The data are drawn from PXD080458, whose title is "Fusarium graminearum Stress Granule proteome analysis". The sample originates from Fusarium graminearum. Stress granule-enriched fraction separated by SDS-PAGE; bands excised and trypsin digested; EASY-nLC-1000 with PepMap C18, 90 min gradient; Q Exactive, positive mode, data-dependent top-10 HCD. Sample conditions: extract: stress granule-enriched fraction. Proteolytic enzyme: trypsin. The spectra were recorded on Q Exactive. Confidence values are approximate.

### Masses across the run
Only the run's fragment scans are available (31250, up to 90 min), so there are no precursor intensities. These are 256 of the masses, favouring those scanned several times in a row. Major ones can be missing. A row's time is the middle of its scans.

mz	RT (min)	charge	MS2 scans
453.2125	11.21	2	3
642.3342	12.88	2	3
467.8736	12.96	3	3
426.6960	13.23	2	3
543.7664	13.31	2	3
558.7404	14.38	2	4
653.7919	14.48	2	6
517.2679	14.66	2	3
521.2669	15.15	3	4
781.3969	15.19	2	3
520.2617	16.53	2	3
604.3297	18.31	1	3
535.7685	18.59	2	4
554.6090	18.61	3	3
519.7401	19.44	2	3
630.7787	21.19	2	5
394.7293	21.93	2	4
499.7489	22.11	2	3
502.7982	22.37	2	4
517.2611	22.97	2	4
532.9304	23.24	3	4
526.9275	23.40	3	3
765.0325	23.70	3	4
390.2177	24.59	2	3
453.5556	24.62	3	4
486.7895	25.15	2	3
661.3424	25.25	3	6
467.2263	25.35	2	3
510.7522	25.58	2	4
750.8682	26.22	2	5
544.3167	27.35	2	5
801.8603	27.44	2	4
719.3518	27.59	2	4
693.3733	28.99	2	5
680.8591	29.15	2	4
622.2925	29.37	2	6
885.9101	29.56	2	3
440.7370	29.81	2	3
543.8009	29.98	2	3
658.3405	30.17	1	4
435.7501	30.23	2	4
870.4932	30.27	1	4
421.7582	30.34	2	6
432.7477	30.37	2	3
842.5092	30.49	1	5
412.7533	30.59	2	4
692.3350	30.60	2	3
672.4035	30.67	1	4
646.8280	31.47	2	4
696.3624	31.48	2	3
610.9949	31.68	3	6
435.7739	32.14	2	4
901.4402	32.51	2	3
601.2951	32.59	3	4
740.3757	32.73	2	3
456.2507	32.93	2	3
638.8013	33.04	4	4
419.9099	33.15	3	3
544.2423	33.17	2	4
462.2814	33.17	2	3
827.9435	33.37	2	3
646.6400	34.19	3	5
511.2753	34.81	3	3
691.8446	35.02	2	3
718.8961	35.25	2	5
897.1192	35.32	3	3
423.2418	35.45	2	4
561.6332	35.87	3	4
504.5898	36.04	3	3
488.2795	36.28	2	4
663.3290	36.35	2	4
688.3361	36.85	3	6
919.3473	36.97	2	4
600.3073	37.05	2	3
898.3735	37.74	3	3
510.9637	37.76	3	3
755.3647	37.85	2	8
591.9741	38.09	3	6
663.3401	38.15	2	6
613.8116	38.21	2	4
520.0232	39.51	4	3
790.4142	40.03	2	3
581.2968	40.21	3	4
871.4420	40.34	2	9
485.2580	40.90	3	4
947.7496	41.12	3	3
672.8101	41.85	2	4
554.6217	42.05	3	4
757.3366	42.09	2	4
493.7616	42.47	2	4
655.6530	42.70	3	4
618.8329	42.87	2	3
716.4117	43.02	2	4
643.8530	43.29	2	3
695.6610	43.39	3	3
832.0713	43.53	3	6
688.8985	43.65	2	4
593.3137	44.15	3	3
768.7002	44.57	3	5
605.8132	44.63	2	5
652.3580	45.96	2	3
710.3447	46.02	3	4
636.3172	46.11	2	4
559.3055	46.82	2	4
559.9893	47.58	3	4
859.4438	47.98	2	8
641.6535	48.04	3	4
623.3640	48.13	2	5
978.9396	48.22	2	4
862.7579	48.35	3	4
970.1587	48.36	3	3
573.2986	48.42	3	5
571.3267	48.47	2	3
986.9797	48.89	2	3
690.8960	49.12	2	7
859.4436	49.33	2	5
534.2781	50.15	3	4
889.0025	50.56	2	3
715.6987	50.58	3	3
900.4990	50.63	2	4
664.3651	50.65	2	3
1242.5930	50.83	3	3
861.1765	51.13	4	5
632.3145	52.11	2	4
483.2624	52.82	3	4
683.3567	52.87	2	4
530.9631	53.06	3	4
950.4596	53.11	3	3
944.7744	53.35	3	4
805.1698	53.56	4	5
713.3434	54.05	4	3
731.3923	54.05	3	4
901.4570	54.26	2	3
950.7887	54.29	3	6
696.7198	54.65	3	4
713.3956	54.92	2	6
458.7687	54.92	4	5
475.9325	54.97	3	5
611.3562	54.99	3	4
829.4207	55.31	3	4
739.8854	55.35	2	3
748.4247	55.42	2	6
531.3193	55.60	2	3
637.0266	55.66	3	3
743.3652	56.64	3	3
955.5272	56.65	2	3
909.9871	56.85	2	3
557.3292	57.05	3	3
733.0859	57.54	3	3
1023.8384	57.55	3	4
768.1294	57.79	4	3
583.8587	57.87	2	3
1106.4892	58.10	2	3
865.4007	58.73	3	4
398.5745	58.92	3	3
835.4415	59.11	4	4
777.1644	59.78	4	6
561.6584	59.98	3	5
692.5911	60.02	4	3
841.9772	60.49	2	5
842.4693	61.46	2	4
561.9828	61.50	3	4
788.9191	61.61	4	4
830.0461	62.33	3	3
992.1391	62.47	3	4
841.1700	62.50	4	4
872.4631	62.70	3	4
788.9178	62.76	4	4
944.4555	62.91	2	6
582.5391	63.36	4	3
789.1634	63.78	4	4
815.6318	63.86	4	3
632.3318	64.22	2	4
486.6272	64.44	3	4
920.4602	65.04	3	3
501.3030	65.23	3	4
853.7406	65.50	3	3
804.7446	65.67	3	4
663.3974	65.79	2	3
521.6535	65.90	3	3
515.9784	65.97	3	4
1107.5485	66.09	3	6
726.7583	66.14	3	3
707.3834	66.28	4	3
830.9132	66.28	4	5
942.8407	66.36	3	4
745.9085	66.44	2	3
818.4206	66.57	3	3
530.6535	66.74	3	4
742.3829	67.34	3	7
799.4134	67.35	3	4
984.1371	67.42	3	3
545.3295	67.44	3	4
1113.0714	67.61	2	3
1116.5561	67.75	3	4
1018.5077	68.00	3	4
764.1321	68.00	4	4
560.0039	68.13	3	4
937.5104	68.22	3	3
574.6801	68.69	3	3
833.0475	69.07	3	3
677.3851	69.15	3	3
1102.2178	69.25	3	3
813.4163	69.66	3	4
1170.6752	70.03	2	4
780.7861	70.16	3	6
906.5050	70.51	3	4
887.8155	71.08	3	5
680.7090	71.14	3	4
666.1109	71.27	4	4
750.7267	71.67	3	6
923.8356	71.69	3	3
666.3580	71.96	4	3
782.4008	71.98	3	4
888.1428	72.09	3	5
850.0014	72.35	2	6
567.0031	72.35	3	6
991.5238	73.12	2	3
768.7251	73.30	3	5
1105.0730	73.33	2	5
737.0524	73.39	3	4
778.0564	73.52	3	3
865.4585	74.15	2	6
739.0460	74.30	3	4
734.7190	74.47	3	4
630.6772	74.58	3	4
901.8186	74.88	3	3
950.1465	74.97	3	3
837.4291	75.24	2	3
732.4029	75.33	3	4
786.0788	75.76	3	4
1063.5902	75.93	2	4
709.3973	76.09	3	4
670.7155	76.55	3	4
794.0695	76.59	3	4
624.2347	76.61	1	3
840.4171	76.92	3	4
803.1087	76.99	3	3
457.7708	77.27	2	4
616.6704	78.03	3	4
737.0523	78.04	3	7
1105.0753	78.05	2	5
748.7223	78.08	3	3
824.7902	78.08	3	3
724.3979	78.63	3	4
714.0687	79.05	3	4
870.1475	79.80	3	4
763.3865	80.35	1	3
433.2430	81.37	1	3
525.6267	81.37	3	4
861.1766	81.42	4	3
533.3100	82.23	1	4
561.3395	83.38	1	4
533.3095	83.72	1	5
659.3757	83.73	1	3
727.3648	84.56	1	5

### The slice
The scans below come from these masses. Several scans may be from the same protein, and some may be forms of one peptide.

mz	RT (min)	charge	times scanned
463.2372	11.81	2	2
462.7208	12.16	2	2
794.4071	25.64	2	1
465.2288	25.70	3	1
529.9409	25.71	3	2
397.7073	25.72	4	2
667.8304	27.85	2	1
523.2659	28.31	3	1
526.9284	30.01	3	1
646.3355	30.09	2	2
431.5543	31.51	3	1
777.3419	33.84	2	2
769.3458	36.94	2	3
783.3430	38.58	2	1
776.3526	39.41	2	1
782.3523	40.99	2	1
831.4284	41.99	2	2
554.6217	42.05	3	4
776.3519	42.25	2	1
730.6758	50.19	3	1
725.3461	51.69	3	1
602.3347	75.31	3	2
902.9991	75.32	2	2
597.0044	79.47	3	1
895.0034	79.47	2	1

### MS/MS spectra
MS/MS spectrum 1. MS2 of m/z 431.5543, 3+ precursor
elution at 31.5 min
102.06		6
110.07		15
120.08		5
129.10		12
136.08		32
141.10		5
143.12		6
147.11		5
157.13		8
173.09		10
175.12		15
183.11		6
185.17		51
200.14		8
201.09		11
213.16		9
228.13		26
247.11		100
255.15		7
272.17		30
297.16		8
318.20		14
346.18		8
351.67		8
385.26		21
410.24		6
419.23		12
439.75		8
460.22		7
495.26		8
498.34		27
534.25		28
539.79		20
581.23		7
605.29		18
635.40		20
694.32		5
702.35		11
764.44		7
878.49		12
Best hit: LNISYPAN[Deamidated]GSQK
ID confidence: almost certain
Source protein: 40S ribosomal protein S6 (FUG_LOCUS541992, A0A4U9F5B6, Gibberella zeae)
Interpreted peaks: 147.11 -> y1 | 419.23 -> y4 | 534.25 -> y5 | 605.29 -> y6 | 702.35 -> y7 | 351.67 -> y7^2 | 228.13 -> b2 | 129.10 -> y1-H2O | 173.09 -> y3-NH3^2 | 410.24 -> b4-H2O | 200.14 -> a2 | 136.08 -> immonium Y

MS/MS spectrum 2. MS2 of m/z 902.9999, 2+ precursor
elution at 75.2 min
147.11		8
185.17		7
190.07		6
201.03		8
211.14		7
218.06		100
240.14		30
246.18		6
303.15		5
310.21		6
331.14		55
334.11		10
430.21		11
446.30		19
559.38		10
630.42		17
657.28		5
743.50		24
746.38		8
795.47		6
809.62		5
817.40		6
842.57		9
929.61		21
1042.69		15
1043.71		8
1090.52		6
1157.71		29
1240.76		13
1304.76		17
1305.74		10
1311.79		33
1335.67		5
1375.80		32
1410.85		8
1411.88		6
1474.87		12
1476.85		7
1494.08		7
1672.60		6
Best hit: GC[Carbamidomethyl]IVAM[Oxidation]DLSVLALSIVK
ID confidence: almost certain
Source protein: 40S ribosomal protein S6 (FUG_LOCUS541992, A0A4U9F5B6, Gibberella zeae)
Interpreted peaks: 147.11 -> y1 | 246.18 -> y2 | 446.30 -> y4 | 559.38 -> y5 | 630.42 -> y6 | 743.50 -> y7 | 842.57 -> y8 | 929.61 -> y9 | 1042.69 -> y10 | 1157.71 -> y11 | 1304.76 -> y12 | 1375.80 -> y13 | 1474.87 -> y14 | 218.06 -> b2 | 331.14 -> b3 | 430.21 -> b4 | 1240.76 -> y12-CH4SO | 1311.79 -> y13-CH4SO | 1410.85 -> y14-CH4SO | 190.07 -> a2 | 303.15 -> a3 | 334.11 -> int(AM[Oxidation]D)

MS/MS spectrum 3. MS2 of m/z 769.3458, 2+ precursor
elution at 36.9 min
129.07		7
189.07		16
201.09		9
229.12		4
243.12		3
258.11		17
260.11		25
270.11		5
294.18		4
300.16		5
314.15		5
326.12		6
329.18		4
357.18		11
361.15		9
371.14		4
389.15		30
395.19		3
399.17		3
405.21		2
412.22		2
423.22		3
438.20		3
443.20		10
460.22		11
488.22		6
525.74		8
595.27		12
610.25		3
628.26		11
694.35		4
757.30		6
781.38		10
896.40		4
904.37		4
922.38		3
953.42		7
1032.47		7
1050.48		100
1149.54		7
Best hit: MGAEVPGDSVGDEFK
ID confidence: almost certain
Source protein: 40S ribosomal protein S6 (FUG_LOCUS541992, A0A4U9F5B6, Gibberella zeae)
Interpreted peaks: 294.18 -> y2 | 423.22 -> y3 | 595.27 -> y5 | 694.35 -> y6 | 781.38 -> y7 | 896.40 -> y8 | 953.42 -> y9 | 1050.48 -> y10 | 525.74 -> y10^2 | 1149.54 -> y11 | 189.07 -> b2 | 260.11 -> b3 | 389.15 -> b4 | 488.22 -> b5 | 405.21 -> y3-H2O | 1032.47 -> y10-H2O | 371.14 -> b4-H2O | 361.15 -> a4 | 460.22 -> a5 | 129.07 -> int(GA) | 201.09 -> int(AE) | 229.12 -> int(EV) | 258.11 -> int(GAE) | 270.11 -> int(PGD) | 300.16 -> int(AEV) | 357.18 -> int(GAEV)

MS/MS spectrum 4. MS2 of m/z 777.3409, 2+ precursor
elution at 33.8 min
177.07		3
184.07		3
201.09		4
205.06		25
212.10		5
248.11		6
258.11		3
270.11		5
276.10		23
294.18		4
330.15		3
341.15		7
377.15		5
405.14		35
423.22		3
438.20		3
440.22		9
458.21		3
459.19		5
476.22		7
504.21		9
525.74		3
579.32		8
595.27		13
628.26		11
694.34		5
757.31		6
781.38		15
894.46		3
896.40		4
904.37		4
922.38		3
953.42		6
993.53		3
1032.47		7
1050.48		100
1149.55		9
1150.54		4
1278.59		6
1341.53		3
Against scan 3, this peptide measures about 15.99 Da heavier. Shared peaks include that scan's y5, y6, y7, y8, y9, y10, y10^2 and y11. Shifted by that mass: scan 3's b2 to 205.06, b3 to 276.10, b4 to 405.14, b5 to 504.21.
Best hit: M[Oxidation]GAEVPGDSVGDEFK
ID confidence: almost certain
Source protein: 40S ribosomal protein S6 (FUG_LOCUS541992, A0A4U9F5B6, Gibberella zeae)
Interpreted peaks: 294.18 -> y2 | 423.22 -> y3 | 595.27 -> y5 | 694.34 -> y6 | 781.38 -> y7 | 896.40 -> y8 | 953.42 -> y9 | 1050.48 -> y10 | 525.74 -> y10^2 | 1149.55 -> y11 | 1278.59 -> y12 | 205.06 -> b2 | 276.10 -> b3 | 405.14 -> b4 | 504.21 -> b5 | 1032.47 -> y10-H2O | 212.10 -> b3-CH4SO | 341.15 -> b4-CH4SO | 440.22 -> b5-CH4SO | 177.07 -> a2 | 248.11 -> a3 | 377.15 -> a4 | 476.22 -> a5 | 201.09 -> int(AE) | 258.11 -> int(GAE) | 270.11 -> int(PGD)

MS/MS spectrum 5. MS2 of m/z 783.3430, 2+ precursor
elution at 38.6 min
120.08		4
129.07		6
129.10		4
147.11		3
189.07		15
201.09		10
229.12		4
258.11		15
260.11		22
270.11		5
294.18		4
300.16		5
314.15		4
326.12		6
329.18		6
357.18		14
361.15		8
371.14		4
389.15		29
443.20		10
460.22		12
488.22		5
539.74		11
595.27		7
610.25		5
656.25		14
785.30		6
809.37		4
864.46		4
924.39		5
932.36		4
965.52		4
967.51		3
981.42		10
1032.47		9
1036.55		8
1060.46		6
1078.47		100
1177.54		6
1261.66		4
Relative to scan 3, the neutral mass is about 27.99 Da heavier. Recurring here: that scan's b2, b3, b4, b5, y2 and y5. Shifted by that mass, divided by the ion's charge: that scan's y7 to 809.37, y8 to 924.39, y9 to 981.42, y10 to 1078.47, y10^2 to 539.74.
Best hit: MGAEVPGDS[Formyl]VGDEFK
ID confidence: highly likely
Source protein: 40S ribosomal protein S6 (FUG_LOCUS541992, A0A4U9F5B6, Gibberella zeae)
Interpreted peaks: 147.11 -> y1 | 294.18 -> y2 | 595.27 -> y5 | 809.37 -> y7 | 924.39 -> y8 | 981.42 -> y9 | 1078.47 -> y10 | 539.74 -> y10^2 | 1177.54 -> y11 | 189.07 -> b2 | 260.11 -> b3 | 389.15 -> b4 | 488.22 -> b5 | 129.10 -> y1-H2O | 1060.46 -> y10-H2O | 371.14 -> b4-H2O | 361.15 -> a4 | 460.22 -> a5 | 129.07 -> int(GA) | 201.09 -> int(AE) | 229.12 -> int(EV) | 258.11 -> int(GAE) | 270.11 -> int(PGD) | 300.16 -> int(AEV) | 357.18 -> int(GAEV) | 120.08 -> immonium F

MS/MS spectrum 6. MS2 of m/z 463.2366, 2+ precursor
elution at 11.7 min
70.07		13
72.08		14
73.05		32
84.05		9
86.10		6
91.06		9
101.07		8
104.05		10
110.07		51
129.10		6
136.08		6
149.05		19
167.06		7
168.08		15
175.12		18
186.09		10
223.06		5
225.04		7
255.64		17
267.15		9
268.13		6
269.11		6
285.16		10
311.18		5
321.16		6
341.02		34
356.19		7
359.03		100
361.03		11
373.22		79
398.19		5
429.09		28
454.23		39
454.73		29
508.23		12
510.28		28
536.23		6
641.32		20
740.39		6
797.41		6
Best hit: QGVMHPTR
ID confidence: almost certain
Source protein: 40S ribosomal protein S6 (FUG_LOCUS541992, A0A4U9F5B6, Gibberella zeae)
Interpreted peaks: 175.12 -> y1 | 373.22 -> y3 | 510.28 -> y4 | 255.64 -> y4^2 | 641.32 -> y5 | 321.16 -> y5^2 | 740.39 -> y6 | 797.41 -> y7 | 186.09 -> b2 | 285.16 -> b3 | 356.19 -> y3-NH3 | 168.08 -> b2-H2O | 267.15 -> b3-H2O | 268.13 -> b3-NH3 | 398.19 -> b4-H2O | 536.23 -> b5-NH3 | 101.07 -> a1 | 454.23 -> prec-H2O^2 | 454.73 -> prec-NH3^2 | 269.11 -> int(MH) | 70.07 -> immonium P | 72.08 -> immonium V | 84.05 -> immonium Q-NH3 | 104.05 -> immonium M | 110.07 -> immonium H

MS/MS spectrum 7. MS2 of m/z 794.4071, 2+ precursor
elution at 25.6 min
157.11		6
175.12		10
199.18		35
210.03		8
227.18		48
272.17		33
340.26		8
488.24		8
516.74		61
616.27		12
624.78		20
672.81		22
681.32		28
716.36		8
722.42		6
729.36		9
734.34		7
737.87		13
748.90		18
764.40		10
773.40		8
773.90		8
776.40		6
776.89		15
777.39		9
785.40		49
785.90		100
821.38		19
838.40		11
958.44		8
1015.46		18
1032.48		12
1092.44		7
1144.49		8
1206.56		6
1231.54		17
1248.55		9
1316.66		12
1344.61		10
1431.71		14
Best hit: LLLSEGHSC[Carbamidomethyl]YRPR
ID confidence: almost certain
Source protein: 40S ribosomal protein S6 (FUG_LOCUS541992, A0A4U9F5B6, Gibberella zeae)
Interpreted peaks: 175.12 -> y1 | 272.17 -> y2 | 838.40 -> y6 | 488.24 -> y7^2 | 1032.48 -> y8 | 516.74 -> y8^2 | 1248.55 -> y10 | 624.78 -> y10^2 | 681.32 -> y11^2 | 737.87 -> y12^2 | 227.18 -> b2 | 340.26 -> b3 | 157.11 -> y1-H2O | 734.34 -> y5-NH3 | 821.38 -> y6-NH3 | 958.44 -> y7-NH3 | 1015.46 -> y8-NH3 | 1144.49 -> y9-NH3 | 1231.54 -> y10-NH3 | 616.27 -> y10-NH3^2 | 1344.61 -> y11-NH3 | 672.81 -> y11-NH3^2 | 729.36 -> y12-NH3^2 | 199.18 -> a2 | 785.40 -> prec-H2O^2 | 785.90 -> prec-NH3^2

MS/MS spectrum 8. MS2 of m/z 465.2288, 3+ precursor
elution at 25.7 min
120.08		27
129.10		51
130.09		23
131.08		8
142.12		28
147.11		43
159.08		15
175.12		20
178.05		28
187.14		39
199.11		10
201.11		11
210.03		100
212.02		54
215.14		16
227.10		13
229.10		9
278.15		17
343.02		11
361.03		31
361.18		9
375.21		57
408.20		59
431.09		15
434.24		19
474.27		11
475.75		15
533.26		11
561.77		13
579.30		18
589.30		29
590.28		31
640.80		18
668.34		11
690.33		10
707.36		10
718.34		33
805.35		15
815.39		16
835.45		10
Best hit: ITGGN[Deamidated]DKQGFPMK
ID confidence: almost certain
Source protein: 40S ribosomal protein S6 (FUG_LOCUS541992, A0A4U9F5B6, Gibberella zeae)
Interpreted peaks: 147.11 -> y1 | 278.15 -> y2 | 375.21 -> y3 | 579.30 -> y5 | 707.36 -> y6 | 835.45 -> y7 | 475.75 -> y8^2 | 533.26 -> y9^2 | 561.77 -> y10^2 | 590.28 -> y11^2 | 640.80 -> y12^2 | 215.14 -> b2 | 815.39 -> b8 | 408.20 -> b8^2 | 129.10 -> y1-H2O | 130.09 -> y1-NH3 | 690.33 -> y6-NH3 | 187.14 -> a2 | 131.08 -> int(TG-CO) | 159.08 -> int(TG) | 201.11 -> int(PM-CO) | 229.10 -> int(PM) | 120.08 -> immonium F

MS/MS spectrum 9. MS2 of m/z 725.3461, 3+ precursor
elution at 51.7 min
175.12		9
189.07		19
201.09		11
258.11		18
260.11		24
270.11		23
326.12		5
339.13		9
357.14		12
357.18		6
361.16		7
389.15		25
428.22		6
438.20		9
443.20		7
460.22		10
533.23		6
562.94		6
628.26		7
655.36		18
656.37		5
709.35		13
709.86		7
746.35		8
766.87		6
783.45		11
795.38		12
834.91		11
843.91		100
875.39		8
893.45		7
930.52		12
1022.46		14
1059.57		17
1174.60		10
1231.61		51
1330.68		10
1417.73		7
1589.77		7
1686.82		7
Relative to scan 3, this peptide measures about 636.34 Da heavier. Shared peaks include scan 3's b2, b3 and b4. Shifted by that mass: scan 3's y2 to 930.52 (y7 here), y3 to 1059.57 (y8 here), y5 to 1231.61 (y10 here), y6 to 1330.68 (y11 here), y7 to 1417.73 (y12 here).
Best hit: MGAEVPGDSVGDEFKGYIFR
ID confidence: almost certain
Source protein: 40S ribosomal protein S6 (FUG_LOCUS541992, A0A4U9F5B6, Gibberella zeae)
Interpreted peaks: 175.12 -> y1 | 655.36 -> y5 | 783.45 -> y6 | 930.52 -> y7 | 1059.57 -> y8 | 1174.60 -> y9 | 1231.61 -> y10 | 1330.68 -> y11 | 1417.73 -> y12 | 766.87 -> y13^2 | 1589.77 -> y14 | 795.38 -> y14^2 | 1686.82 -> y15 | 843.91 -> y15^2 | 893.45 -> y16^2 | 189.07 -> b2 | 260.11 -> b3 | 389.15 -> b4 | 834.91 -> y15-H2O^2 | 361.16 -> a4 | 201.09 -> int(AE) | 258.11 -> int(GAE) | 270.11 -> int(PGD) | 357.14 -> int(PGDS) | 357.18 -> int(GAEV)

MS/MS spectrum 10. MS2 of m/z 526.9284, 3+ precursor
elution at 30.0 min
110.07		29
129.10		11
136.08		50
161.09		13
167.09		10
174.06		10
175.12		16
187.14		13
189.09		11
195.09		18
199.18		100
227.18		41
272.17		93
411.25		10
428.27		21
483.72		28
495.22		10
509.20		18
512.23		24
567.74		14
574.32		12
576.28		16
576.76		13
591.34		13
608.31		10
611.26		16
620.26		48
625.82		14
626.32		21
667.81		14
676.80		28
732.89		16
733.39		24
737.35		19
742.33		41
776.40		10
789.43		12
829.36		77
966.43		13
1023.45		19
Compared with scan 7, the neutral mass is about 9.04 Da lighter. The peaks in common include scan 7's b2, y1 and y2. Shifted by that mass, divided by the ion's charge: that scan's y6 to 829.36, y7^2 to 483.72, y8 to 1023.45, y8^2 to 512.23, y10^2 to 620.26.
Best hit: LLLSEGHSC[Trioxidation]YRPR
ID confidence: highly likely
Source protein: 40S ribosomal protein S6 (FUG_LOCUS541992, A0A4U9F5B6, Gibberella zeae)
Interpreted peaks: 175.12 -> y1 | 272.17 -> y2 | 428.27 -> y3 | 591.34 -> y4 | 742.33 -> y5 | 829.36 -> y6 | 966.43 -> y7 | 483.72 -> y7^2 | 1023.45 -> y8 | 512.23 -> y8^2 | 620.26 -> y10^2 | 676.80 -> y11^2 | 227.18 -> b2 | 411.25 -> y3-NH3 | 574.32 -> y4-NH3 | 567.74 -> y9-H2O^2 | 611.26 -> y10-H2O^2 | 667.81 -> y11-H2O^2 | 199.18 -> a2 | 167.09 -> int(GH-CO) | 195.09 -> int(GH) | 110.07 -> immonium H | 136.08 -> immonium Y

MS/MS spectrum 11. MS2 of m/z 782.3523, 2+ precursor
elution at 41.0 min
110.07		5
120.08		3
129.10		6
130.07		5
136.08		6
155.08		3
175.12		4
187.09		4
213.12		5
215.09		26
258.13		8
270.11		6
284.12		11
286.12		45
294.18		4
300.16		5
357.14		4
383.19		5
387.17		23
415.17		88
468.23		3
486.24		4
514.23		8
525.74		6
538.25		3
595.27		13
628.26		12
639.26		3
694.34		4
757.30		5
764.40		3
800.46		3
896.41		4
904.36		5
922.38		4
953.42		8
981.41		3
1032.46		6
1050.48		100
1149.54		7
Against scan 3, the neutral mass is about 26.01 Da heavier. Shared peaks include that scan's y2, y5, y6, y8, y9, y10, y10^2 and y11. Moved by the same mass: that scan's b2 to 215.09, b3 to 286.12, b4 to 415.17, b5 to 514.23.
Best hit: [Delta:H(2)C(2)]-MGAEVPGDSVGDEFK
ID confidence: highly likely
Source protein: 40S ribosomal protein S6 (FUG_LOCUS541992, A0A4U9F5B6, Gibberella zeae)
Interpreted peaks: 294.18 -> y2 | 538.25 -> y4 | 595.27 -> y5 | 694.34 -> y6 | 896.41 -> y8 | 953.42 -> y9 | 1050.48 -> y10 | 525.74 -> y10^2 | 1149.54 -> y11 | 215.09 -> b2 | 286.12 -> b3 | 415.17 -> b4 | 514.23 -> b5 | 129.10 -> y1-H2O | 1032.46 -> y10-H2O | 130.07 -> a1 | 187.09 -> a2 | 258.13 -> a3 | 387.17 -> a4 | 486.24 -> a5 | 155.08 -> int(PG) | 270.11 -> int(PGD) | 300.16 -> int(AEV) | 357.14 -> int(PGDS) | 383.19 -> int(EVPG) | 120.08 -> immonium F

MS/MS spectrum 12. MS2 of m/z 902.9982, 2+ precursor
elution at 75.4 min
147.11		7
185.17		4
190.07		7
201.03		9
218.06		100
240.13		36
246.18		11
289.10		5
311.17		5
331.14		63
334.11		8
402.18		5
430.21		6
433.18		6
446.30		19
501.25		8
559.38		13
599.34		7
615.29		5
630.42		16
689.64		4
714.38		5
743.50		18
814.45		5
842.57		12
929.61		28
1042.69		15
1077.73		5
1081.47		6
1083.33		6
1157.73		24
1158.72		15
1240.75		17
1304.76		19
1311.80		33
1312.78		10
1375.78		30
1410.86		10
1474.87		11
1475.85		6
Same precursor as scan 2 and at about the same time. The peaks in common include scan 2's y7, y8, y9, y10, y11, y12, y13 and y14.
Best hit: GC[Carbamidomethyl]IVAM[Oxidation]DLSVLALSIVK
ID confidence: almost certain
Source protein: 40S ribosomal protein S6 (FUG_LOCUS541992, A0A4U9F5B6, Gibberella zeae)
Interpreted peaks: 147.11 -> y1 | 246.18 -> y2 | 446.30 -> y4 | 559.38 -> y5 | 630.42 -> y6 | 743.50 -> y7 | 842.57 -> y8 | 929.61 -> y9 | 1042.69 -> y10 | 1157.73 -> y11 | 1304.76 -> y12 | 1375.78 -> y13 | 1474.87 -> y14 | 218.06 -> b2 | 331.14 -> b3 | 430.21 -> b4 | 501.25 -> b5 | 1240.75 -> y12-CH4SO | 1311.80 -> y13-CH4SO | 1410.86 -> y14-CH4SO | 190.07 -> a2 | 334.11 -> int(AM[Oxidation]D) | 433.18 -> int(VAM[Oxidation]D)

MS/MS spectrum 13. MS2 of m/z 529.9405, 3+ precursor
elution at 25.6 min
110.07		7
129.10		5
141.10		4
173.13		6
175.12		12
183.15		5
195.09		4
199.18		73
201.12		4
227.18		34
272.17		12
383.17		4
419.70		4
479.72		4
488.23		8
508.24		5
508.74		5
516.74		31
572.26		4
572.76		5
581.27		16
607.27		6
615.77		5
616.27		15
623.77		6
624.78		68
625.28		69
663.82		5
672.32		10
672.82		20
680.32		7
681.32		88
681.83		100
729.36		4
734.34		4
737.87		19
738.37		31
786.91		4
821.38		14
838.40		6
Same neutral mass as scan 7, at another charge and at about the same time. Shared peaks include scan 7's y1, y2, y6, y7^2, y8^2, y10^2, y11^2 and y12^2.
Best hit: LLLSEGHSC[Carbamidomethyl]YRPR
ID confidence: almost certain
Source protein: 40S ribosomal protein S6 (FUG_LOCUS541992, A0A4U9F5B6, Gibberella zeae)
Interpreted peaks: 175.12 -> y1 | 272.17 -> y2 | 838.40 -> y6 | 419.70 -> y6^2 | 488.23 -> y7^2 | 516.74 -> y8^2 | 581.27 -> y9^2 | 624.78 -> y10^2 | 681.32 -> y11^2 | 737.87 -> y12^2 | 227.18 -> b2 | 734.34 -> y5-NH3 | 821.38 -> y6-NH3 | 479.72 -> y7-NH3^2 | 508.24 -> y8-NH3^2 | 572.26 -> y9-H2O^2 | 572.76 -> y9-NH3^2 | 615.77 -> y10-H2O^2 | 616.27 -> y10-NH3^2 | 672.32 -> y11-H2O^2 | 672.82 -> y11-NH3^2 | 729.36 -> y12-NH3^2 | 199.18 -> a2 | 173.13 -> int(LS-CO) | 195.09 -> int(GH) | 201.12 -> int(LS) | 110.07 -> immonium H | 508.74 -> y8-NH3^2 M+1 | 625.28 -> y10^2 M+1 | 681.83 -> y11^2 M+1 | 738.37 -> y12^2 M+1

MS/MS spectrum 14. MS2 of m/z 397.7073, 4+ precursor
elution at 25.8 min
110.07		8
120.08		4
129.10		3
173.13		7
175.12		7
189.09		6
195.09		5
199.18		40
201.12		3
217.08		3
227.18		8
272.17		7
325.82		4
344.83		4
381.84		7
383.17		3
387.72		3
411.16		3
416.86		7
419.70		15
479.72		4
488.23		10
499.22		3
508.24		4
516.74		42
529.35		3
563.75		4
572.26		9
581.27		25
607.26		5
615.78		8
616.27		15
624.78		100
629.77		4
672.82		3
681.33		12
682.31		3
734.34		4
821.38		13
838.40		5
The same neutral mass as scan 13, at another charge and at about the same time. Recurring here: that scan's y2, y6, y6^2, y7^2, y8^2, y9^2, y10^2 and y11^2.
Best hit: LLLSEGHSC[Carbamidomethyl]YRPR
ID confidence: almost certain
Source protein: 40S ribosomal protein S6 (FUG_LOCUS541992, A0A4U9F5B6, Gibberella zeae)
Interpreted peaks: 175.12 -> y1 | 272.17 -> y2 | 838.40 -> y6 | 419.70 -> y6^2 | 488.23 -> y7^2 | 325.82 -> y7^3 | 516.74 -> y8^2 | 344.83 -> y8^3 | 581.27 -> y9^2 | 624.78 -> y10^2 | 416.86 -> y10^3 | 681.33 -> y11^2 | 227.18 -> b2 | 734.34 -> y5-NH3 | 821.38 -> y6-NH3 | 479.72 -> y7-NH3^2 | 508.24 -> y8-NH3^2 | 572.26 -> y9-H2O^2 | 615.78 -> y10-H2O^2 | 616.27 -> y10-NH3^2 | 672.82 -> y11-NH3^2 | 199.18 -> a2 | 173.13 -> int(LS-CO) | 189.09 -> int(SE-CO) | 195.09 -> int(GH) | 201.12 -> int(LS) | 217.08 -> int(SE) | 411.16 -> int(SEGH) | 110.07 -> immonium H

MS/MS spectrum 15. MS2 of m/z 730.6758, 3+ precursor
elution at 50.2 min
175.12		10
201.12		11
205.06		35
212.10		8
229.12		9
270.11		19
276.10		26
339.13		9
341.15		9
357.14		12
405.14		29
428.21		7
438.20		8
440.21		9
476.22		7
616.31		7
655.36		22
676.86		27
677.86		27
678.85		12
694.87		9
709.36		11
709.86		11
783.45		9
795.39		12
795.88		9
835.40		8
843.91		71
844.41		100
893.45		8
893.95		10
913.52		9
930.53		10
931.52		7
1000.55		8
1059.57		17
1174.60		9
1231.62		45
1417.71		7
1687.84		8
Relative to scan 9, this peptide measures about 15.99 Da heavier. Shared peaks include scan 9's y7, y8, y9, y10, y12, y14^2, y15^2 and y16^2. Moved by the same mass: scan 9's b2 to 205.06, b3 to 276.10, b4 to 405.14.
Best hit: M[Oxidation]GAEVPGDSVGDEFKGYIFR
ID confidence: almost certain
Source protein: 40S ribosomal protein S6 (FUG_LOCUS541992, A0A4U9F5B6, Gibberella zeae)
Interpreted peaks: 175.12 -> y1 | 655.36 -> y5 | 783.45 -> y6 | 930.53 -> y7 | 1059.57 -> y8 | 1174.60 -> y9 | 1231.62 -> y10 | 616.31 -> y10^2 | 1417.71 -> y12 | 709.36 -> y12^2 | 795.39 -> y14^2 | 843.91 -> y15^2 | 893.45 -> y16^2 | 205.06 -> b2 | 276.10 -> b3 | 405.14 -> b4 | 835.40 -> y15-NH3^2 | 212.10 -> b3-CH4SO | 341.15 -> b4-CH4SO | 440.21 -> b5-CH4SO | 201.12 -> int(EV-CO) | 229.12 -> int(EV) | 270.11 -> int(PGD) | 357.14 -> int(PGDS) | 709.86 -> y12^2 M+1 | 844.41 -> y15^2 M+1 | 893.95 -> y16^2 M+1

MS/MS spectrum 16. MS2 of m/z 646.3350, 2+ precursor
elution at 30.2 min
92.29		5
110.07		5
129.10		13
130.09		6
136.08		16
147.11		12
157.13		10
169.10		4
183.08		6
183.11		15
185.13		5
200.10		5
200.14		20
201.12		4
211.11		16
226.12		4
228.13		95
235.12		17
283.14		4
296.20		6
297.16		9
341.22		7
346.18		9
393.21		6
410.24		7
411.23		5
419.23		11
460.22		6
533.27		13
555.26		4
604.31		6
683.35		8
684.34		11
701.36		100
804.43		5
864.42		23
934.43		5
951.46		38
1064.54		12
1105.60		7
Compared with scan 1, this peptide measures about 0.99 Da lighter. Recurring here: that scan's b2, y1 and y4. Shifted by that mass: that scan's y5 to 533.27, y6 to 604.31, y7 to 701.36.
Best hit: LNISYPANGSQK
ID confidence: almost certain
Source protein: 40S ribosomal protein S6 (FUG_LOCUS541992, A0A4U9F5B6, Gibberella zeae)
Interpreted peaks: 147.11 -> y1 | 419.23 -> y4 | 533.27 -> y5 | 604.31 -> y6 | 701.36 -> y7 | 864.42 -> y8 | 951.46 -> y9 | 1064.54 -> y10 | 228.13 -> b2 | 341.22 -> b3 | 129.10 -> y1-H2O | 130.09 -> y1-NH3 | 683.35 -> y7-H2O | 684.34 -> y7-NH3 | 934.43 -> y9-NH3 | 211.11 -> b2-NH3 | 410.24 -> b4-H2O | 411.23 -> b4-NH3 | 200.14 -> a2 | 169.10 -> int(PA) | 183.11 -> int(IS-H2O) | 201.12 -> int(IS) | 283.14 -> int(PAN) | 136.08 -> immonium Y

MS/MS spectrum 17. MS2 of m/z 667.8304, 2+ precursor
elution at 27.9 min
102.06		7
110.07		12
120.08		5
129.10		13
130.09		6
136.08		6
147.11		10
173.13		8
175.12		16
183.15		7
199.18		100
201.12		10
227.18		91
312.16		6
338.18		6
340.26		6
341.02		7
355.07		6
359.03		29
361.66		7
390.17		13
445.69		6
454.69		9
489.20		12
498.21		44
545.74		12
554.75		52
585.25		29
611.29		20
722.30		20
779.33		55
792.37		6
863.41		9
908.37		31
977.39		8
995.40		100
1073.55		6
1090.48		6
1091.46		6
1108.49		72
Compared with scan 7, the neutral mass is about 253.15 Da lighter. Shared peaks include that scan's b2, b3 and y1. Moved by the same mass, divided by the ion's charge: that scan's y6 to 585.25 (y4 here), y7^2 to 361.66 (y5^2 here), y8 to 779.33 (y6 here), y8^2 to 390.17 (y6^2 here), y10 to 995.40 (y8 here).
Best hit: LLLSEGHSC[Carbamidomethyl]YR
ID confidence: almost certain
Source protein: 40S ribosomal protein S6 (FUG_LOCUS541992, A0A4U9F5B6, Gibberella zeae)
Interpreted peaks: 175.12 -> y1 | 338.18 -> y2 | 585.25 -> y4 | 722.30 -> y5 | 361.66 -> y5^2 | 779.33 -> y6 | 390.17 -> y6^2 | 908.37 -> y7 | 454.69 -> y7^2 | 995.40 -> y8 | 1108.49 -> y9 | 554.75 -> y9^2 | 611.29 -> y10^2 | 227.18 -> b2 | 340.26 -> b3 | 445.69 -> y7-H2O^2 | 977.39 -> y8-H2O | 489.20 -> y8-H2O^2 | 1090.48 -> y9-H2O | 1091.46 -> y9-NH3 | 545.74 -> y9-H2O^2 | 199.18 -> a2 | 173.13 -> int(LS-CO) | 201.12 -> int(LS) | 102.06 -> immonium E | 110.07 -> immonium H | 136.08 -> immonium Y

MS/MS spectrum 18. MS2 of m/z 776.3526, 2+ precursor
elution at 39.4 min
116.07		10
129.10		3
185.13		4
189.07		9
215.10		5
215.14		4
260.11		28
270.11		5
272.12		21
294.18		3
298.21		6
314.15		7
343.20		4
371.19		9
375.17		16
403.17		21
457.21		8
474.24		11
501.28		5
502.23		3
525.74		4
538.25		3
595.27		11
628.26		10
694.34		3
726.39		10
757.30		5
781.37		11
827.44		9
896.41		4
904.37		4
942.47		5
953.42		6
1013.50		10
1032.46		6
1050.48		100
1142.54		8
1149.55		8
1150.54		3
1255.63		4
Compared with scan 3, the neutral mass is about 14.01 Da heavier. Shared peaks include scan 3's y5, y6, y7, y8, y9, y10, y10^2 and y11. Shifted by that mass: scan 3's b4 to 403.17, b5 to 502.23.
Best hit: MGAE[Methyl]VPGDSVGDEFK
ID confidence: highly likely
Source protein: 40S ribosomal protein S6 (FUG_LOCUS541992, A0A4U9F5B6, Gibberella zeae)
Interpreted peaks: 294.18 -> y2 | 538.25 -> y4 | 595.27 -> y5 | 694.34 -> y6 | 781.37 -> y7 | 896.41 -> y8 | 953.42 -> y9 | 1050.48 -> y10 | 525.74 -> y10^2 | 1149.55 -> y11 | 189.07 -> b2 | 260.11 -> b3 | 403.17 -> b4 | 502.23 -> b5 | 129.10 -> y1-H2O | 1032.46 -> y10-H2O | 375.17 -> a4 | 474.24 -> a5 | 215.10 -> int(AE[Methyl]) | 270.11 -> int(PGD) | 272.12 -> int(GAE[Methyl]) | 371.19 -> int(GAE[Methyl]V)

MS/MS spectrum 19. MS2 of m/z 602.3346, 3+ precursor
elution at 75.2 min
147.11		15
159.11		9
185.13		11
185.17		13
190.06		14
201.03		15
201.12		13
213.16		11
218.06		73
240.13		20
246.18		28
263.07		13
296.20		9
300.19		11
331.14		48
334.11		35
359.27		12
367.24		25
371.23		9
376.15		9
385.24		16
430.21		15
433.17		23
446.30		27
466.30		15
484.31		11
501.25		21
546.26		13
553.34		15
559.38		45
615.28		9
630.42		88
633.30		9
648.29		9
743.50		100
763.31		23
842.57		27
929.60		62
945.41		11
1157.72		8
The same neutral mass as scan 12, at another charge and at about the same time. Recurring here: that scan's y2, y4, y5, y6, y7, y8, y9 and y11.
Best hit: GC[Carbamidomethyl]IVAM[Oxidation]DLSVLALSIVK
ID confidence: almost certain
Source protein: 40S ribosomal protein S6 (FUG_LOCUS541992, A0A4U9F5B6, Gibberella zeae)
Interpreted peaks: 147.11 -> y1 | 246.18 -> y2 | 359.27 -> y3 | 446.30 -> y4 | 559.38 -> y5 | 630.42 -> y6 | 743.50 -> y7 | 842.57 -> y8 | 929.60 -> y9 | 1157.72 -> y11 | 218.06 -> b2 | 331.14 -> b3 | 430.21 -> b4 | 501.25 -> b5 | 648.29 -> b6 | 763.31 -> b7 | 945.41 -> b9-H2O | 190.06 -> a2 | 185.13 -> int(LA) | 185.17 -> int(IV-CO) | 201.12 -> int(LS) | 213.16 -> int(IV) | 263.07 -> int(M[Oxidation]D) | 300.19 -> int(LSV) | 334.11 -> int(AM[Oxidation]D) | 371.23 -> int(SVLA) | 376.15 -> int(M[Oxidation]DL) | 385.24 -> int(LALS) | 433.17 -> int(VAM[Oxidation]D)

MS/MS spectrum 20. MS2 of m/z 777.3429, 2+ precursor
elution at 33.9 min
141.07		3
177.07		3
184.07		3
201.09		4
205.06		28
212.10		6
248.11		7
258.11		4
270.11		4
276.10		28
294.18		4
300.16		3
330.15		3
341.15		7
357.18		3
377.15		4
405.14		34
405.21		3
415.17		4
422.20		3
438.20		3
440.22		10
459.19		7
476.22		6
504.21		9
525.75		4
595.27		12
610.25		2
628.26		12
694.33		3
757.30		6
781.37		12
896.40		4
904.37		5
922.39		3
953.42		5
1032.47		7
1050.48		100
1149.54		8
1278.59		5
The same precursor as scan 4 and at about the same time. The peaks in common include scan 4's y6, y7, y8, y9, y10, y10^2, y11 and y12.
Best hit: M[Oxidation]GAEVPGDSVGDEFK
ID confidence: almost certain
Source protein: 40S ribosomal protein S6 (FUG_LOCUS541992, A0A4U9F5B6, Gibberella zeae)
Interpreted peaks: 294.18 -> y2 | 595.27 -> y5 | 694.33 -> y6 | 781.37 -> y7 | 896.40 -> y8 | 953.42 -> y9 | 1050.48 -> y10 | 525.75 -> y10^2 | 1149.54 -> y11 | 1278.59 -> y12 | 205.06 -> b2 | 276.10 -> b3 | 405.14 -> b4 | 504.21 -> b5 | 405.21 -> y3-H2O | 1032.47 -> y10-H2O | 141.07 -> b2-CH4SO | 212.10 -> b3-CH4SO | 341.15 -> b4-CH4SO | 440.22 -> b5-CH4SO | 177.07 -> a2 | 248.11 -> a3 | 377.15 -> a4 | 476.22 -> a5 | 201.09 -> int(AE) | 258.11 -> int(GAE) | 270.11 -> int(PGD) | 300.16 -> int(AEV) | 357.18 -> int(GAEV)

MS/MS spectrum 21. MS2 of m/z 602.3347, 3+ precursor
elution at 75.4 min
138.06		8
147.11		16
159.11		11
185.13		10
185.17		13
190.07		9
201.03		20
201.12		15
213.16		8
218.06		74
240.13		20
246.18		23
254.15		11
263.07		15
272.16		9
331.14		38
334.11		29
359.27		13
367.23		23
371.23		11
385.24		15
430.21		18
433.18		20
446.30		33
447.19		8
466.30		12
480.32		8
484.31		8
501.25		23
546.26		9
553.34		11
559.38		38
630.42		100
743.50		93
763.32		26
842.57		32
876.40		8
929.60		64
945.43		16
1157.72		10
Same precursor as scan 19 and at about the same time. Recurring here: scan 19's y3, y4, y5, y6, y7, y8, y9 and y11.
Best hit: GC[Carbamidomethyl]IVAM[Oxidation]DLSVLALSIVK
ID confidence: almost certain
Source protein: 40S ribosomal protein S6 (FUG_LOCUS541992, A0A4U9F5B6, Gibberella zeae)
Interpreted peaks: 147.11 -> y1 | 246.18 -> y2 | 359.27 -> y3 | 446.30 -> y4 | 559.38 -> y5 | 630.42 -> y6 | 743.50 -> y7 | 842.57 -> y8 | 929.60 -> y9 | 1157.72 -> y11 | 218.06 -> b2 | 331.14 -> b3 | 430.21 -> b4 | 501.25 -> b5 | 763.32 -> b7 | 876.40 -> b8 | 190.07 -> a2 | 185.13 -> int(LA) | 185.17 -> int(IV-CO) | 201.12 -> int(LS) | 213.16 -> int(IV) | 254.15 -> int(ALS-H2O) | 263.07 -> int(M[Oxidation]D) | 272.16 -> int(ALS) | 334.11 -> int(AM[Oxidation]D) | 371.23 -> int(SVLA) | 385.24 -> int(LALS) | 433.18 -> int(VAM[Oxidation]D) | 447.19 -> int(AM[Oxidation]DL)

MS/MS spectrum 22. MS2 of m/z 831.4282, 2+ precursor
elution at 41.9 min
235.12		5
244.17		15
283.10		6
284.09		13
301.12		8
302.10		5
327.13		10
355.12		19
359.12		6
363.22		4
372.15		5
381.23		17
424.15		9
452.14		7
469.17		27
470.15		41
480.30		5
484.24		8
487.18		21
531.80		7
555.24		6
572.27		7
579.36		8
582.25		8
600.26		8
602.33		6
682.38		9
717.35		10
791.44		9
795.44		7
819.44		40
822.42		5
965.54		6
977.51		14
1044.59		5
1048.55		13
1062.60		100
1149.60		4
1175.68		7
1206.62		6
Best hit: QGDADIPGLTDVVHPK
ID confidence: almost certain
Source protein: 40S ribosomal protein S6 (FUG_LOCUS541992, A0A4U9F5B6, Gibberella zeae)
Interpreted peaks: 244.17 -> y2 | 381.23 -> y3 | 480.30 -> y4 | 579.36 -> y5 | 795.44 -> y7 | 965.54 -> y9 | 1062.60 -> y10 | 531.80 -> y10^2 | 1175.68 -> y11 | 301.12 -> b3 | 372.15 -> b4 | 487.18 -> b5 | 600.26 -> b6 | 363.22 -> y3-H2O | 1044.59 -> y10-H2O | 283.10 -> b3-H2O | 284.09 -> b3-NH3 | 355.12 -> b4-NH3 | 469.17 -> b5-H2O | 470.15 -> b5-NH3 | 582.25 -> b6-H2O | 572.27 -> a6 | 822.42 -> prec-H2O^2 | 235.12 -> int(HP) | 302.10 -> int(DAD) | 359.12 -> int(GDAD) | 484.24 -> int(PGLTD)

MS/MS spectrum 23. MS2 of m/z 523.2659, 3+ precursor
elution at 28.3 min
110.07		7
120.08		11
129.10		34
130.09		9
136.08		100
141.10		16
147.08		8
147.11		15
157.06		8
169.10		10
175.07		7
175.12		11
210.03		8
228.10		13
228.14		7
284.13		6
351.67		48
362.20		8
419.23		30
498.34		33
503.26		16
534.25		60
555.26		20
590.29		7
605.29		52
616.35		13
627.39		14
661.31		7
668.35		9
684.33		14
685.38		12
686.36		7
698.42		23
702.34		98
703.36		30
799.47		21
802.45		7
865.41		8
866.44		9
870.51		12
Against scan 1, this peptide measures about 275.13 Da heavier. Recurring here: that scan's y1, y4, y5, y6, y7 and y7^2. Moved by the same mass: that scan's b2 to 503.26 (b4 here).
Best hit: M[Oxidation]KLNISYPAN[Deamidated]GSQK
ID confidence: almost certain
Source protein: 40S ribosomal protein S6 (FUG_LOCUS541992, A0A4U9F5B6, Gibberella zeae)
Interpreted peaks: 147.11 -> y1 | 362.20 -> y3 | 419.23 -> y4 | 534.25 -> y5 | 605.29 -> y6 | 702.34 -> y7 | 351.67 -> y7^2 | 865.41 -> y8 | 590.29 -> y11^2 | 503.26 -> b4 | 616.35 -> b5 | 866.44 -> b7 | 129.10 -> y1-H2O | 130.09 -> y1-NH3 | 684.33 -> y7-H2O | 685.38 -> b6-H2O | 802.45 -> b7-CH4SO | 141.10 -> int(PA-CO) | 169.10 -> int(PA) | 228.14 -> int(LN) | 284.13 -> int(PAN[Deamidated]) | 136.08 -> immonium Y

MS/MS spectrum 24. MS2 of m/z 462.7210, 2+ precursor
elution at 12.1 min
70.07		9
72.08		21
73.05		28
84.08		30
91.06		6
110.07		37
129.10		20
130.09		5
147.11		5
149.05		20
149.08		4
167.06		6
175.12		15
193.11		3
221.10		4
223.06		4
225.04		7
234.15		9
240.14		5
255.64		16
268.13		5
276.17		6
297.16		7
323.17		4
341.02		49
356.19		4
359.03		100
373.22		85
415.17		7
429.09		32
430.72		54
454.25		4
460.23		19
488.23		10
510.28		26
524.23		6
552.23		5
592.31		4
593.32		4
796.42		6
Relative to scan 6, this peptide measures about 1.03 Da lighter. Shared peaks include scan 6's y1, y3, y4 and y4^2.
Best hit: [Gln->pyro-Glu]-QGVM[Oxidation]HPTR
ID confidence: almost certain
Source protein: 40S ribosomal protein S6 (FUG_LOCUS541992, A0A4U9F5B6, Gibberella zeae)
Interpreted peaks: 175.12 -> y1 | 276.17 -> y2 | 373.22 -> y3 | 510.28 -> y4 | 255.64 -> y4^2 | 268.13 -> b3 | 415.17 -> b4 | 552.23 -> b5 | 356.19 -> y3-NH3 | 593.32 -> y5-CH4SO | 488.23 -> b5-CH4SO | 240.14 -> a3 | 524.23 -> a5 | 430.72 -> prec-CH4SO^2 | 70.07 -> immonium P | 72.08 -> immonium V | 110.07 -> immonium H

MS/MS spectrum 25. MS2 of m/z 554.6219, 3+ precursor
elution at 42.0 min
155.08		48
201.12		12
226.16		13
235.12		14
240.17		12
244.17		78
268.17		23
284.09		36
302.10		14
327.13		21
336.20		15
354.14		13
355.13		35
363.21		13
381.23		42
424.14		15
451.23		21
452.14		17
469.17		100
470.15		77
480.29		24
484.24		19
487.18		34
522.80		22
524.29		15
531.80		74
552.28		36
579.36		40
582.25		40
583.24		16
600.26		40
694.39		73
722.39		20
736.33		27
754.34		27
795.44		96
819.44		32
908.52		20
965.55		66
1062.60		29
The same neutral mass as scan 22, at another charge and at about the same time. The peaks in common include that scan's y2, y3, y4, y5, y7, y9, y10 and y10^2.
Best hit: QGDADIPGLTDVVHPK
ID confidence: almost certain
Source protein: 40S ribosomal protein S6 (FUG_LOCUS541992, A0A4U9F5B6, Gibberella zeae)
Interpreted peaks: 244.17 -> y2 | 381.23 -> y3 | 480.29 -> y4 | 579.36 -> y5 | 694.39 -> y6 | 795.44 -> y7 | 908.52 -> y8 | 965.55 -> y9 | 1062.60 -> y10 | 531.80 -> y10^2 | 487.18 -> b5 | 600.26 -> b6 | 754.34 -> b8 | 226.16 -> y2-H2O | 363.21 -> y3-H2O | 522.80 -> y10-H2O^2 | 284.09 -> b3-NH3 | 354.14 -> b4-H2O | 355.13 -> b4-NH3 | 469.17 -> b5-H2O | 470.15 -> b5-NH3 | 582.25 -> b6-H2O | 583.24 -> b6-NH3 | 736.33 -> b8-H2O | 155.08 -> int(PG) | 235.12 -> int(HP) | 268.17 -> int(IPG) | 302.10 -> int(DAD) | 336.20 -> int(VVH) | 451.23 -> int(DVVH) | 484.24 -> int(PGLTD)

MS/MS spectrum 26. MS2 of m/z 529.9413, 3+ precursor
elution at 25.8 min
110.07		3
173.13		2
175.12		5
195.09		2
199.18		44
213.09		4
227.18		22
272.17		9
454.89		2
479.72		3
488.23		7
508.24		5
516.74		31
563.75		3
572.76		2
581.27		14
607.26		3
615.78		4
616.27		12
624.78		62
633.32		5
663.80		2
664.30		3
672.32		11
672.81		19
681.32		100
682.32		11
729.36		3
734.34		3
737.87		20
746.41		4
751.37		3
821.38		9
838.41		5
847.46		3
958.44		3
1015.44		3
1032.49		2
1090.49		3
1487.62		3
The same neutral mass as scan 14, at another charge and at about the same time. The peaks in common include scan 14's y1, y2, y6, y7^2, y8^2, y9^2, y10^2 and y11^2.
Best hit: LLLSEGHSC[Carbamidomethyl]YRPR
ID confidence: almost certain
Source protein: 40S ribosomal protein S6 (FUG_LOCUS541992, A0A4U9F5B6, Gibberella zeae)
Interpreted peaks: 175.12 -> y1 | 272.17 -> y2 | 751.37 -> y5 | 838.41 -> y6 | 488.23 -> y7^2 | 1032.49 -> y8 | 516.74 -> y8^2 | 581.27 -> y9^2 | 624.78 -> y10^2 | 681.32 -> y11^2 | 737.87 -> y12^2 | 227.18 -> b2 | 734.34 -> y5-NH3 | 821.38 -> y6-NH3 | 958.44 -> y7-NH3 | 479.72 -> y7-NH3^2 | 508.24 -> y8-NH3^2 | 572.76 -> y9-NH3^2 | 615.78 -> y10-H2O^2 | 616.27 -> y10-NH3^2 | 672.32 -> y11-H2O^2 | 672.81 -> y11-NH3^2 | 729.36 -> y12-NH3^2 | 199.18 -> a2 | 195.09 -> int(GH) | 110.07 -> immonium H

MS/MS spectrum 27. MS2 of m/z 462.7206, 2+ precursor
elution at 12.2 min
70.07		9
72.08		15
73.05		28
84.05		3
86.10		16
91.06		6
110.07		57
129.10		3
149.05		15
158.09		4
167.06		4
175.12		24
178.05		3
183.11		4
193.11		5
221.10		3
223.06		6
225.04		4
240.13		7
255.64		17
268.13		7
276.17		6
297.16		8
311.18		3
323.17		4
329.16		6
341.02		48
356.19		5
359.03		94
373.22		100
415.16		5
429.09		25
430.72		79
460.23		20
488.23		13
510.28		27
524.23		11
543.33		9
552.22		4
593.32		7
The same precursor as scan 24 and at about the same time. Recurring here: scan 24's b3, b4, b5, y1, y2, y3, y4 and y4^2.
Best hit: [Gln->pyro-Glu]-QGVM[Oxidation]HPTR
ID confidence: almost certain
Source protein: 40S ribosomal protein S6 (FUG_LOCUS541992, A0A4U9F5B6, Gibberella zeae)
Interpreted peaks: 175.12 -> y1 | 276.17 -> y2 | 373.22 -> y3 | 510.28 -> y4 | 255.64 -> y4^2 | 329.16 -> y5^2 | 268.13 -> b3 | 415.16 -> b4 | 552.22 -> b5 | 158.09 -> y1-NH3 | 356.19 -> y3-NH3 | 593.32 -> y5-CH4SO | 297.16 -> y5-CH4SO^2 | 488.23 -> b5-CH4SO | 84.05 -> a1 | 240.13 -> a3 | 524.23 -> a5 | 430.72 -> prec-CH4SO^2 | 70.07 -> immonium P | 72.08 -> immonium V | 110.07 -> immonium H

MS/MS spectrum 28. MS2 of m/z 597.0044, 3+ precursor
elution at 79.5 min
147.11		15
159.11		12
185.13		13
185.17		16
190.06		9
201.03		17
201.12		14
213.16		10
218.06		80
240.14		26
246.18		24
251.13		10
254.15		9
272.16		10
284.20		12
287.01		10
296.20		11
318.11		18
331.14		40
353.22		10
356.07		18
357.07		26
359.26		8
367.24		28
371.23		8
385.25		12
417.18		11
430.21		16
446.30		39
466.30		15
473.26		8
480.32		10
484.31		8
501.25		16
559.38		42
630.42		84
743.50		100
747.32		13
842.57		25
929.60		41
Against scan 12, the neutral mass is about 15.99 Da lighter. The peaks in common include scan 12's y1, y2, y4, y5, y6, y7, y8 and y9.
Best hit: GC[Carbamidomethyl]IVAMDLSVLALSIVK
ID confidence: almost certain
Source protein: 40S ribosomal protein S6 (FUG_LOCUS541992, A0A4U9F5B6, Gibberella zeae)
Interpreted peaks: 147.11 -> y1 | 246.18 -> y2 | 359.26 -> y3 | 446.30 -> y4 | 559.38 -> y5 | 630.42 -> y6 | 743.50 -> y7 | 842.57 -> y8 | 929.60 -> y9 | 218.06 -> b2 | 331.14 -> b3 | 430.21 -> b4 | 501.25 -> b5 | 747.32 -> b7 | 190.06 -> a2 | 473.26 -> a5 | 185.13 -> int(LA) | 185.17 -> int(IV-CO) | 201.12 -> int(LS) | 213.16 -> int(IV) | 254.15 -> int(ALS-H2O) | 272.16 -> int(ALS) | 284.20 -> int(IVA) | 318.11 -> int(AMD) | 371.23 -> int(SVLA) | 385.25 -> int(LALS) | 417.18 -> int(VAMD)

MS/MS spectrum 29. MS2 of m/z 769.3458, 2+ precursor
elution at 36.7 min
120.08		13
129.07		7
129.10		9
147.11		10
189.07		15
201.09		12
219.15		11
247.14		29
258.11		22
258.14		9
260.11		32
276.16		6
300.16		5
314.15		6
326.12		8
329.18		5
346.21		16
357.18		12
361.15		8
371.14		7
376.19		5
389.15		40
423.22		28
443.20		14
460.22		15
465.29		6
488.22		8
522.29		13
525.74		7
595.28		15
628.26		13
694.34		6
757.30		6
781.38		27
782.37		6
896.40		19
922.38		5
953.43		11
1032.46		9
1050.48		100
The same precursor as scan 3 and at about the same time. Shared peaks include that scan's y3, y5, y6, y7, y8, y9, y10 and y10^2.
Best hit: MGAEVPGDSVGDEFK
ID confidence: highly likely
Source protein: 40S ribosomal protein S6 (FUG_LOCUS541992, A0A4U9F5B6, Gibberella zeae)
Interpreted peaks: 147.11 -> y1 | 423.22 -> y3 | 595.28 -> y5 | 694.34 -> y6 | 781.38 -> y7 | 896.40 -> y8 | 953.43 -> y9 | 1050.48 -> y10 | 525.74 -> y10^2 | 189.07 -> b2 | 260.11 -> b3 | 389.15 -> b4 | 488.22 -> b5 | 129.10 -> y1-H2O | 1032.46 -> y10-H2O | 371.14 -> b4-H2O | 361.15 -> a4 | 460.22 -> a5 | 129.07 -> int(GA) | 201.09 -> int(AE) | 258.11 -> int(GAE) | 300.16 -> int(AEV) | 357.18 -> int(GAEV) | 120.08 -> immonium F

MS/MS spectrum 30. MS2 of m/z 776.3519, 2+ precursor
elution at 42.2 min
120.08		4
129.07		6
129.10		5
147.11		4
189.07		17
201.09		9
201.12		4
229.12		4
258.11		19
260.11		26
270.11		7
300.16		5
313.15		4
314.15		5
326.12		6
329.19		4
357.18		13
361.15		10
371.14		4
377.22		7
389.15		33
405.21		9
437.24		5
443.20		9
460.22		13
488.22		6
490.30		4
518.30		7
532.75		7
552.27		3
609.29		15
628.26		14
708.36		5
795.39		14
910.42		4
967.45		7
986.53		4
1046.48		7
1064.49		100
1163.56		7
Compared with scan 3, this peptide measures about 14.01 Da heavier. Recurring here: that scan's b2, b3, b4 and b5. Moved by the same mass: that scan's y3 to 437.24, y5 to 609.29, y6 to 708.36, y7 to 795.39, y8 to 910.42.
Best hit: MGAEVPGDSVGDE[Methyl]FK
ID confidence: highly likely
Source protein: 40S ribosomal protein S6 (FUG_LOCUS541992, A0A4U9F5B6, Gibberella zeae)
Interpreted peaks: 147.11 -> y1 | 437.24 -> y3 | 552.27 -> y4 | 609.29 -> y5 | 708.36 -> y6 | 795.39 -> y7 | 910.42 -> y8 | 967.45 -> y9 | 1064.49 -> y10 | 532.75 -> y10^2 | 1163.56 -> y11 | 189.07 -> b2 | 260.11 -> b3 | 389.15 -> b4 | 488.22 -> b5 | 129.10 -> y1-H2O | 1046.48 -> y10-H2O | 371.14 -> b4-H2O | 361.15 -> a4 | 460.22 -> a5 | 129.07 -> int(GA) | 201.09 -> int(AE) | 201.12 -> int(EV-CO) | 229.12 -> int(EV) | 258.11 -> int(GAE) | 270.11 -> int(PGD) | 300.16 -> int(AEV) | 357.18 -> int(GAEV) | 120.08 -> immonium F

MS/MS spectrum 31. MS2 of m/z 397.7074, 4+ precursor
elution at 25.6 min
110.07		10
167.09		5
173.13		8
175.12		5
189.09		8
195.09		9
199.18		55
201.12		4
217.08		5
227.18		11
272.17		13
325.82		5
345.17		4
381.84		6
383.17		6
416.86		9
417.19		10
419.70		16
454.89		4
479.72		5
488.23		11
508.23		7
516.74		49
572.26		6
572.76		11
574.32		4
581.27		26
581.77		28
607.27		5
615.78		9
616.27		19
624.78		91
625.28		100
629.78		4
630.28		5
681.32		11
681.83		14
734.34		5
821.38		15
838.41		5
The same precursor as scan 14 and at about the same time. The peaks in common include scan 14's y6^2, y7^2, y7^3, y8^2, y9^2, y10^2, y10^3 and y11^2.
Best hit: LLLSEGHSC[Carbamidomethyl]YRPR
ID confidence: almost certain
Source protein: 40S ribosomal protein S6 (FUG_LOCUS541992, A0A4U9F5B6, Gibberella zeae)
Interpreted peaks: 175.12 -> y1 | 272.17 -> y2 | 838.41 -> y6 | 419.70 -> y6^2 | 488.23 -> y7^2 | 325.82 -> y7^3 | 516.74 -> y8^2 | 581.27 -> y9^2 | 624.78 -> y10^2 | 416.86 -> y10^3 | 681.32 -> y11^2 | 227.18 -> b2 | 574.32 -> y4-NH3 | 734.34 -> y5-NH3 | 821.38 -> y6-NH3 | 479.72 -> y7-NH3^2 | 508.23 -> y8-NH3^2 | 572.26 -> y9-H2O^2 | 615.78 -> y10-H2O^2 | 616.27 -> y10-NH3^2 | 199.18 -> a2 | 167.09 -> int(GH-CO) | 173.13 -> int(LS-CO) | 189.09 -> int(SE-CO) | 195.09 -> int(GH) | 201.12 -> int(LS) | 217.08 -> int(SE) | 110.07 -> immonium H | 417.19 -> y10^3 M+1 | 581.77 -> y9^2 M+1 | 625.28 -> y10^2 M+1 | 681.83 -> y11^2 M+1

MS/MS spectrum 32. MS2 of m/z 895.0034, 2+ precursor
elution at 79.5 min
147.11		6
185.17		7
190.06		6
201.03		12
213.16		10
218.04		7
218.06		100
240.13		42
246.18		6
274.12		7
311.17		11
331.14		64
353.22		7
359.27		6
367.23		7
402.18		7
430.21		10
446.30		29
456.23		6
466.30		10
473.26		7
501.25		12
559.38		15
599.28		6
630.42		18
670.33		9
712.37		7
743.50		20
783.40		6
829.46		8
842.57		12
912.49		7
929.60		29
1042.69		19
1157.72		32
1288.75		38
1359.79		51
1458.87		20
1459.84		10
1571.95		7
Same neutral mass as scan 28, in a different charge state and at about the same time. Shared peaks include scan 28's y2, y3, y4, y5, y6, y7, y8 and y9.
Best hit: GC[Carbamidomethyl]IVAMDLSVLALSIVK
ID confidence: almost certain
Source protein: 40S ribosomal protein S6 (FUG_LOCUS541992, A0A4U9F5B6, Gibberella zeae)
Interpreted peaks: 147.11 -> y1 | 246.18 -> y2 | 359.27 -> y3 | 446.30 -> y4 | 559.38 -> y5 | 630.42 -> y6 | 743.50 -> y7 | 842.57 -> y8 | 929.60 -> y9 | 1042.69 -> y10 | 1157.72 -> y11 | 1288.75 -> y12 | 1359.79 -> y13 | 1458.87 -> y14 | 1571.95 -> y15 | 218.06 -> b2 | 331.14 -> b3 | 430.21 -> b4 | 501.25 -> b5 | 190.06 -> a2 | 185.17 -> int(IV-CO) | 213.16 -> int(IV) | 274.12 -> int(C[Carbamidomethyl]I)

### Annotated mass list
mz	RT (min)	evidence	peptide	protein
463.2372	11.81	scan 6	QGVMHPTR	40S ribosomal protein S6 (A0A4U9F5B6)
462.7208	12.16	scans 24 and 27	[Gln->pyro-Glu]-QGVM[Oxidation]HPTR	40S ribosomal protein S6 (A0A4U9F5B6)
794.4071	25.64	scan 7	LLLSEGHSC[Carbamidomethyl]YRPR	40S ribosomal protein S6 (A0A4U9F5B6)
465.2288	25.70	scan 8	ITGGN[Deamidated]DKQGFPMK	40S ribosomal protein S6 (A0A4U9F5B6)
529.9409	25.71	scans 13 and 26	LLLSEGHSC[Carbamidomethyl]YRPR	40S ribosomal protein S6 (A0A4U9F5B6)
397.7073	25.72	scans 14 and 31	LLLSEGHSC[Carbamidomethyl]YRPR	40S ribosomal protein S6 (A0A4U9F5B6)
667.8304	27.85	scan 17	LLLSEGHSC[Carbamidomethyl]YR	40S ribosomal protein S6 (A0A4U9F5B6)
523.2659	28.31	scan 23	M[Oxidation]KLNISYPAN[Deamidated]GSQK	40S ribosomal protein S6 (A0A4U9F5B6)
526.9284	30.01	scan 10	LLLSEGHSC[Trioxidation]YRPR	40S ribosomal protein S6 (A0A4U9F5B6)
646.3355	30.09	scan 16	LNISYPANGSQK	40S ribosomal protein S6 (A0A4U9F5B6)
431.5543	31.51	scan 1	LNISYPAN[Deamidated]GSQK	40S ribosomal protein S6 (A0A4U9F5B6)
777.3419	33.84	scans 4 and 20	M[Oxidation]GAEVPGDSVGDEFK	40S ribosomal protein S6 (A0A4U9F5B6)
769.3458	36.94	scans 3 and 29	MGAEVPGDSVGDEFK	40S ribosomal protein S6 (A0A4U9F5B6)
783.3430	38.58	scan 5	MGAEVPGDS[Formyl]VGDEFK	40S ribosomal protein S6 (A0A4U9F5B6)
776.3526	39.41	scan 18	MGAE[Methyl]VPGDSVGDEFK	40S ribosomal protein S6 (A0A4U9F5B6)
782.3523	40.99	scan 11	[Delta:H(2)C(2)]-MGAEVPGDSVGDEFK	40S ribosomal protein S6 (A0A4U9F5B6)
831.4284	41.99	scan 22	QGDADIPGLTDVVHPK	40S ribosomal protein S6 (A0A4U9F5B6)
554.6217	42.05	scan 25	QGDADIPGLTDVVHPK	40S ribosomal protein S6 (A0A4U9F5B6)
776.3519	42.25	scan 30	MGAEVPGDSVGDE[Methyl]FK	40S ribosomal protein S6 (A0A4U9F5B6)
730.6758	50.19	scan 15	M[Oxidation]GAEVPGDSVGDEFKGYIFR	40S ribosomal protein S6 (A0A4U9F5B6)
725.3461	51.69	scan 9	MGAEVPGDSVGDEFKGYIFR	40S ribosomal protein S6 (A0A4U9F5B6)
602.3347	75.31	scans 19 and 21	GC[Carbamidomethyl]IVAM[Oxidation]DLSVLALSIVK	40S ribosomal protein S6 (A0A4U9F5B6)
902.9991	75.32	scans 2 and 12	GC[Carbamidomethyl]IVAM[Oxidation]DLSVLALSIVK	40S ribosomal protein S6 (A0A4U9F5B6)
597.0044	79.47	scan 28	GC[Carbamidomethyl]IVAMDLSVLALSIVK	40S ribosomal protein S6 (A0A4U9F5B6)
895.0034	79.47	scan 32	GC[Carbamidomethyl]IVAMDLSVLALSIVK	40S ribosomal protein S6 (A0A4U9F5B6)

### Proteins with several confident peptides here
- Scans 1, 2, 3, 4, 5, 6, 7, 8, 9, 10, 11, 12, 13, 14, 15, 16, 17, 18, 19, 20, 21, 22, 23, 24, 25, 26, 27, 28, 29, 30, 31 and 32: 10 peptides of 40S ribosomal protein S6 (FUG_LOCUS541992, A0A4U9F5B6, Gibberella zeae). These scans cover residues 1-14, 32-72, 75-87 and 99-131 of its 239 residues.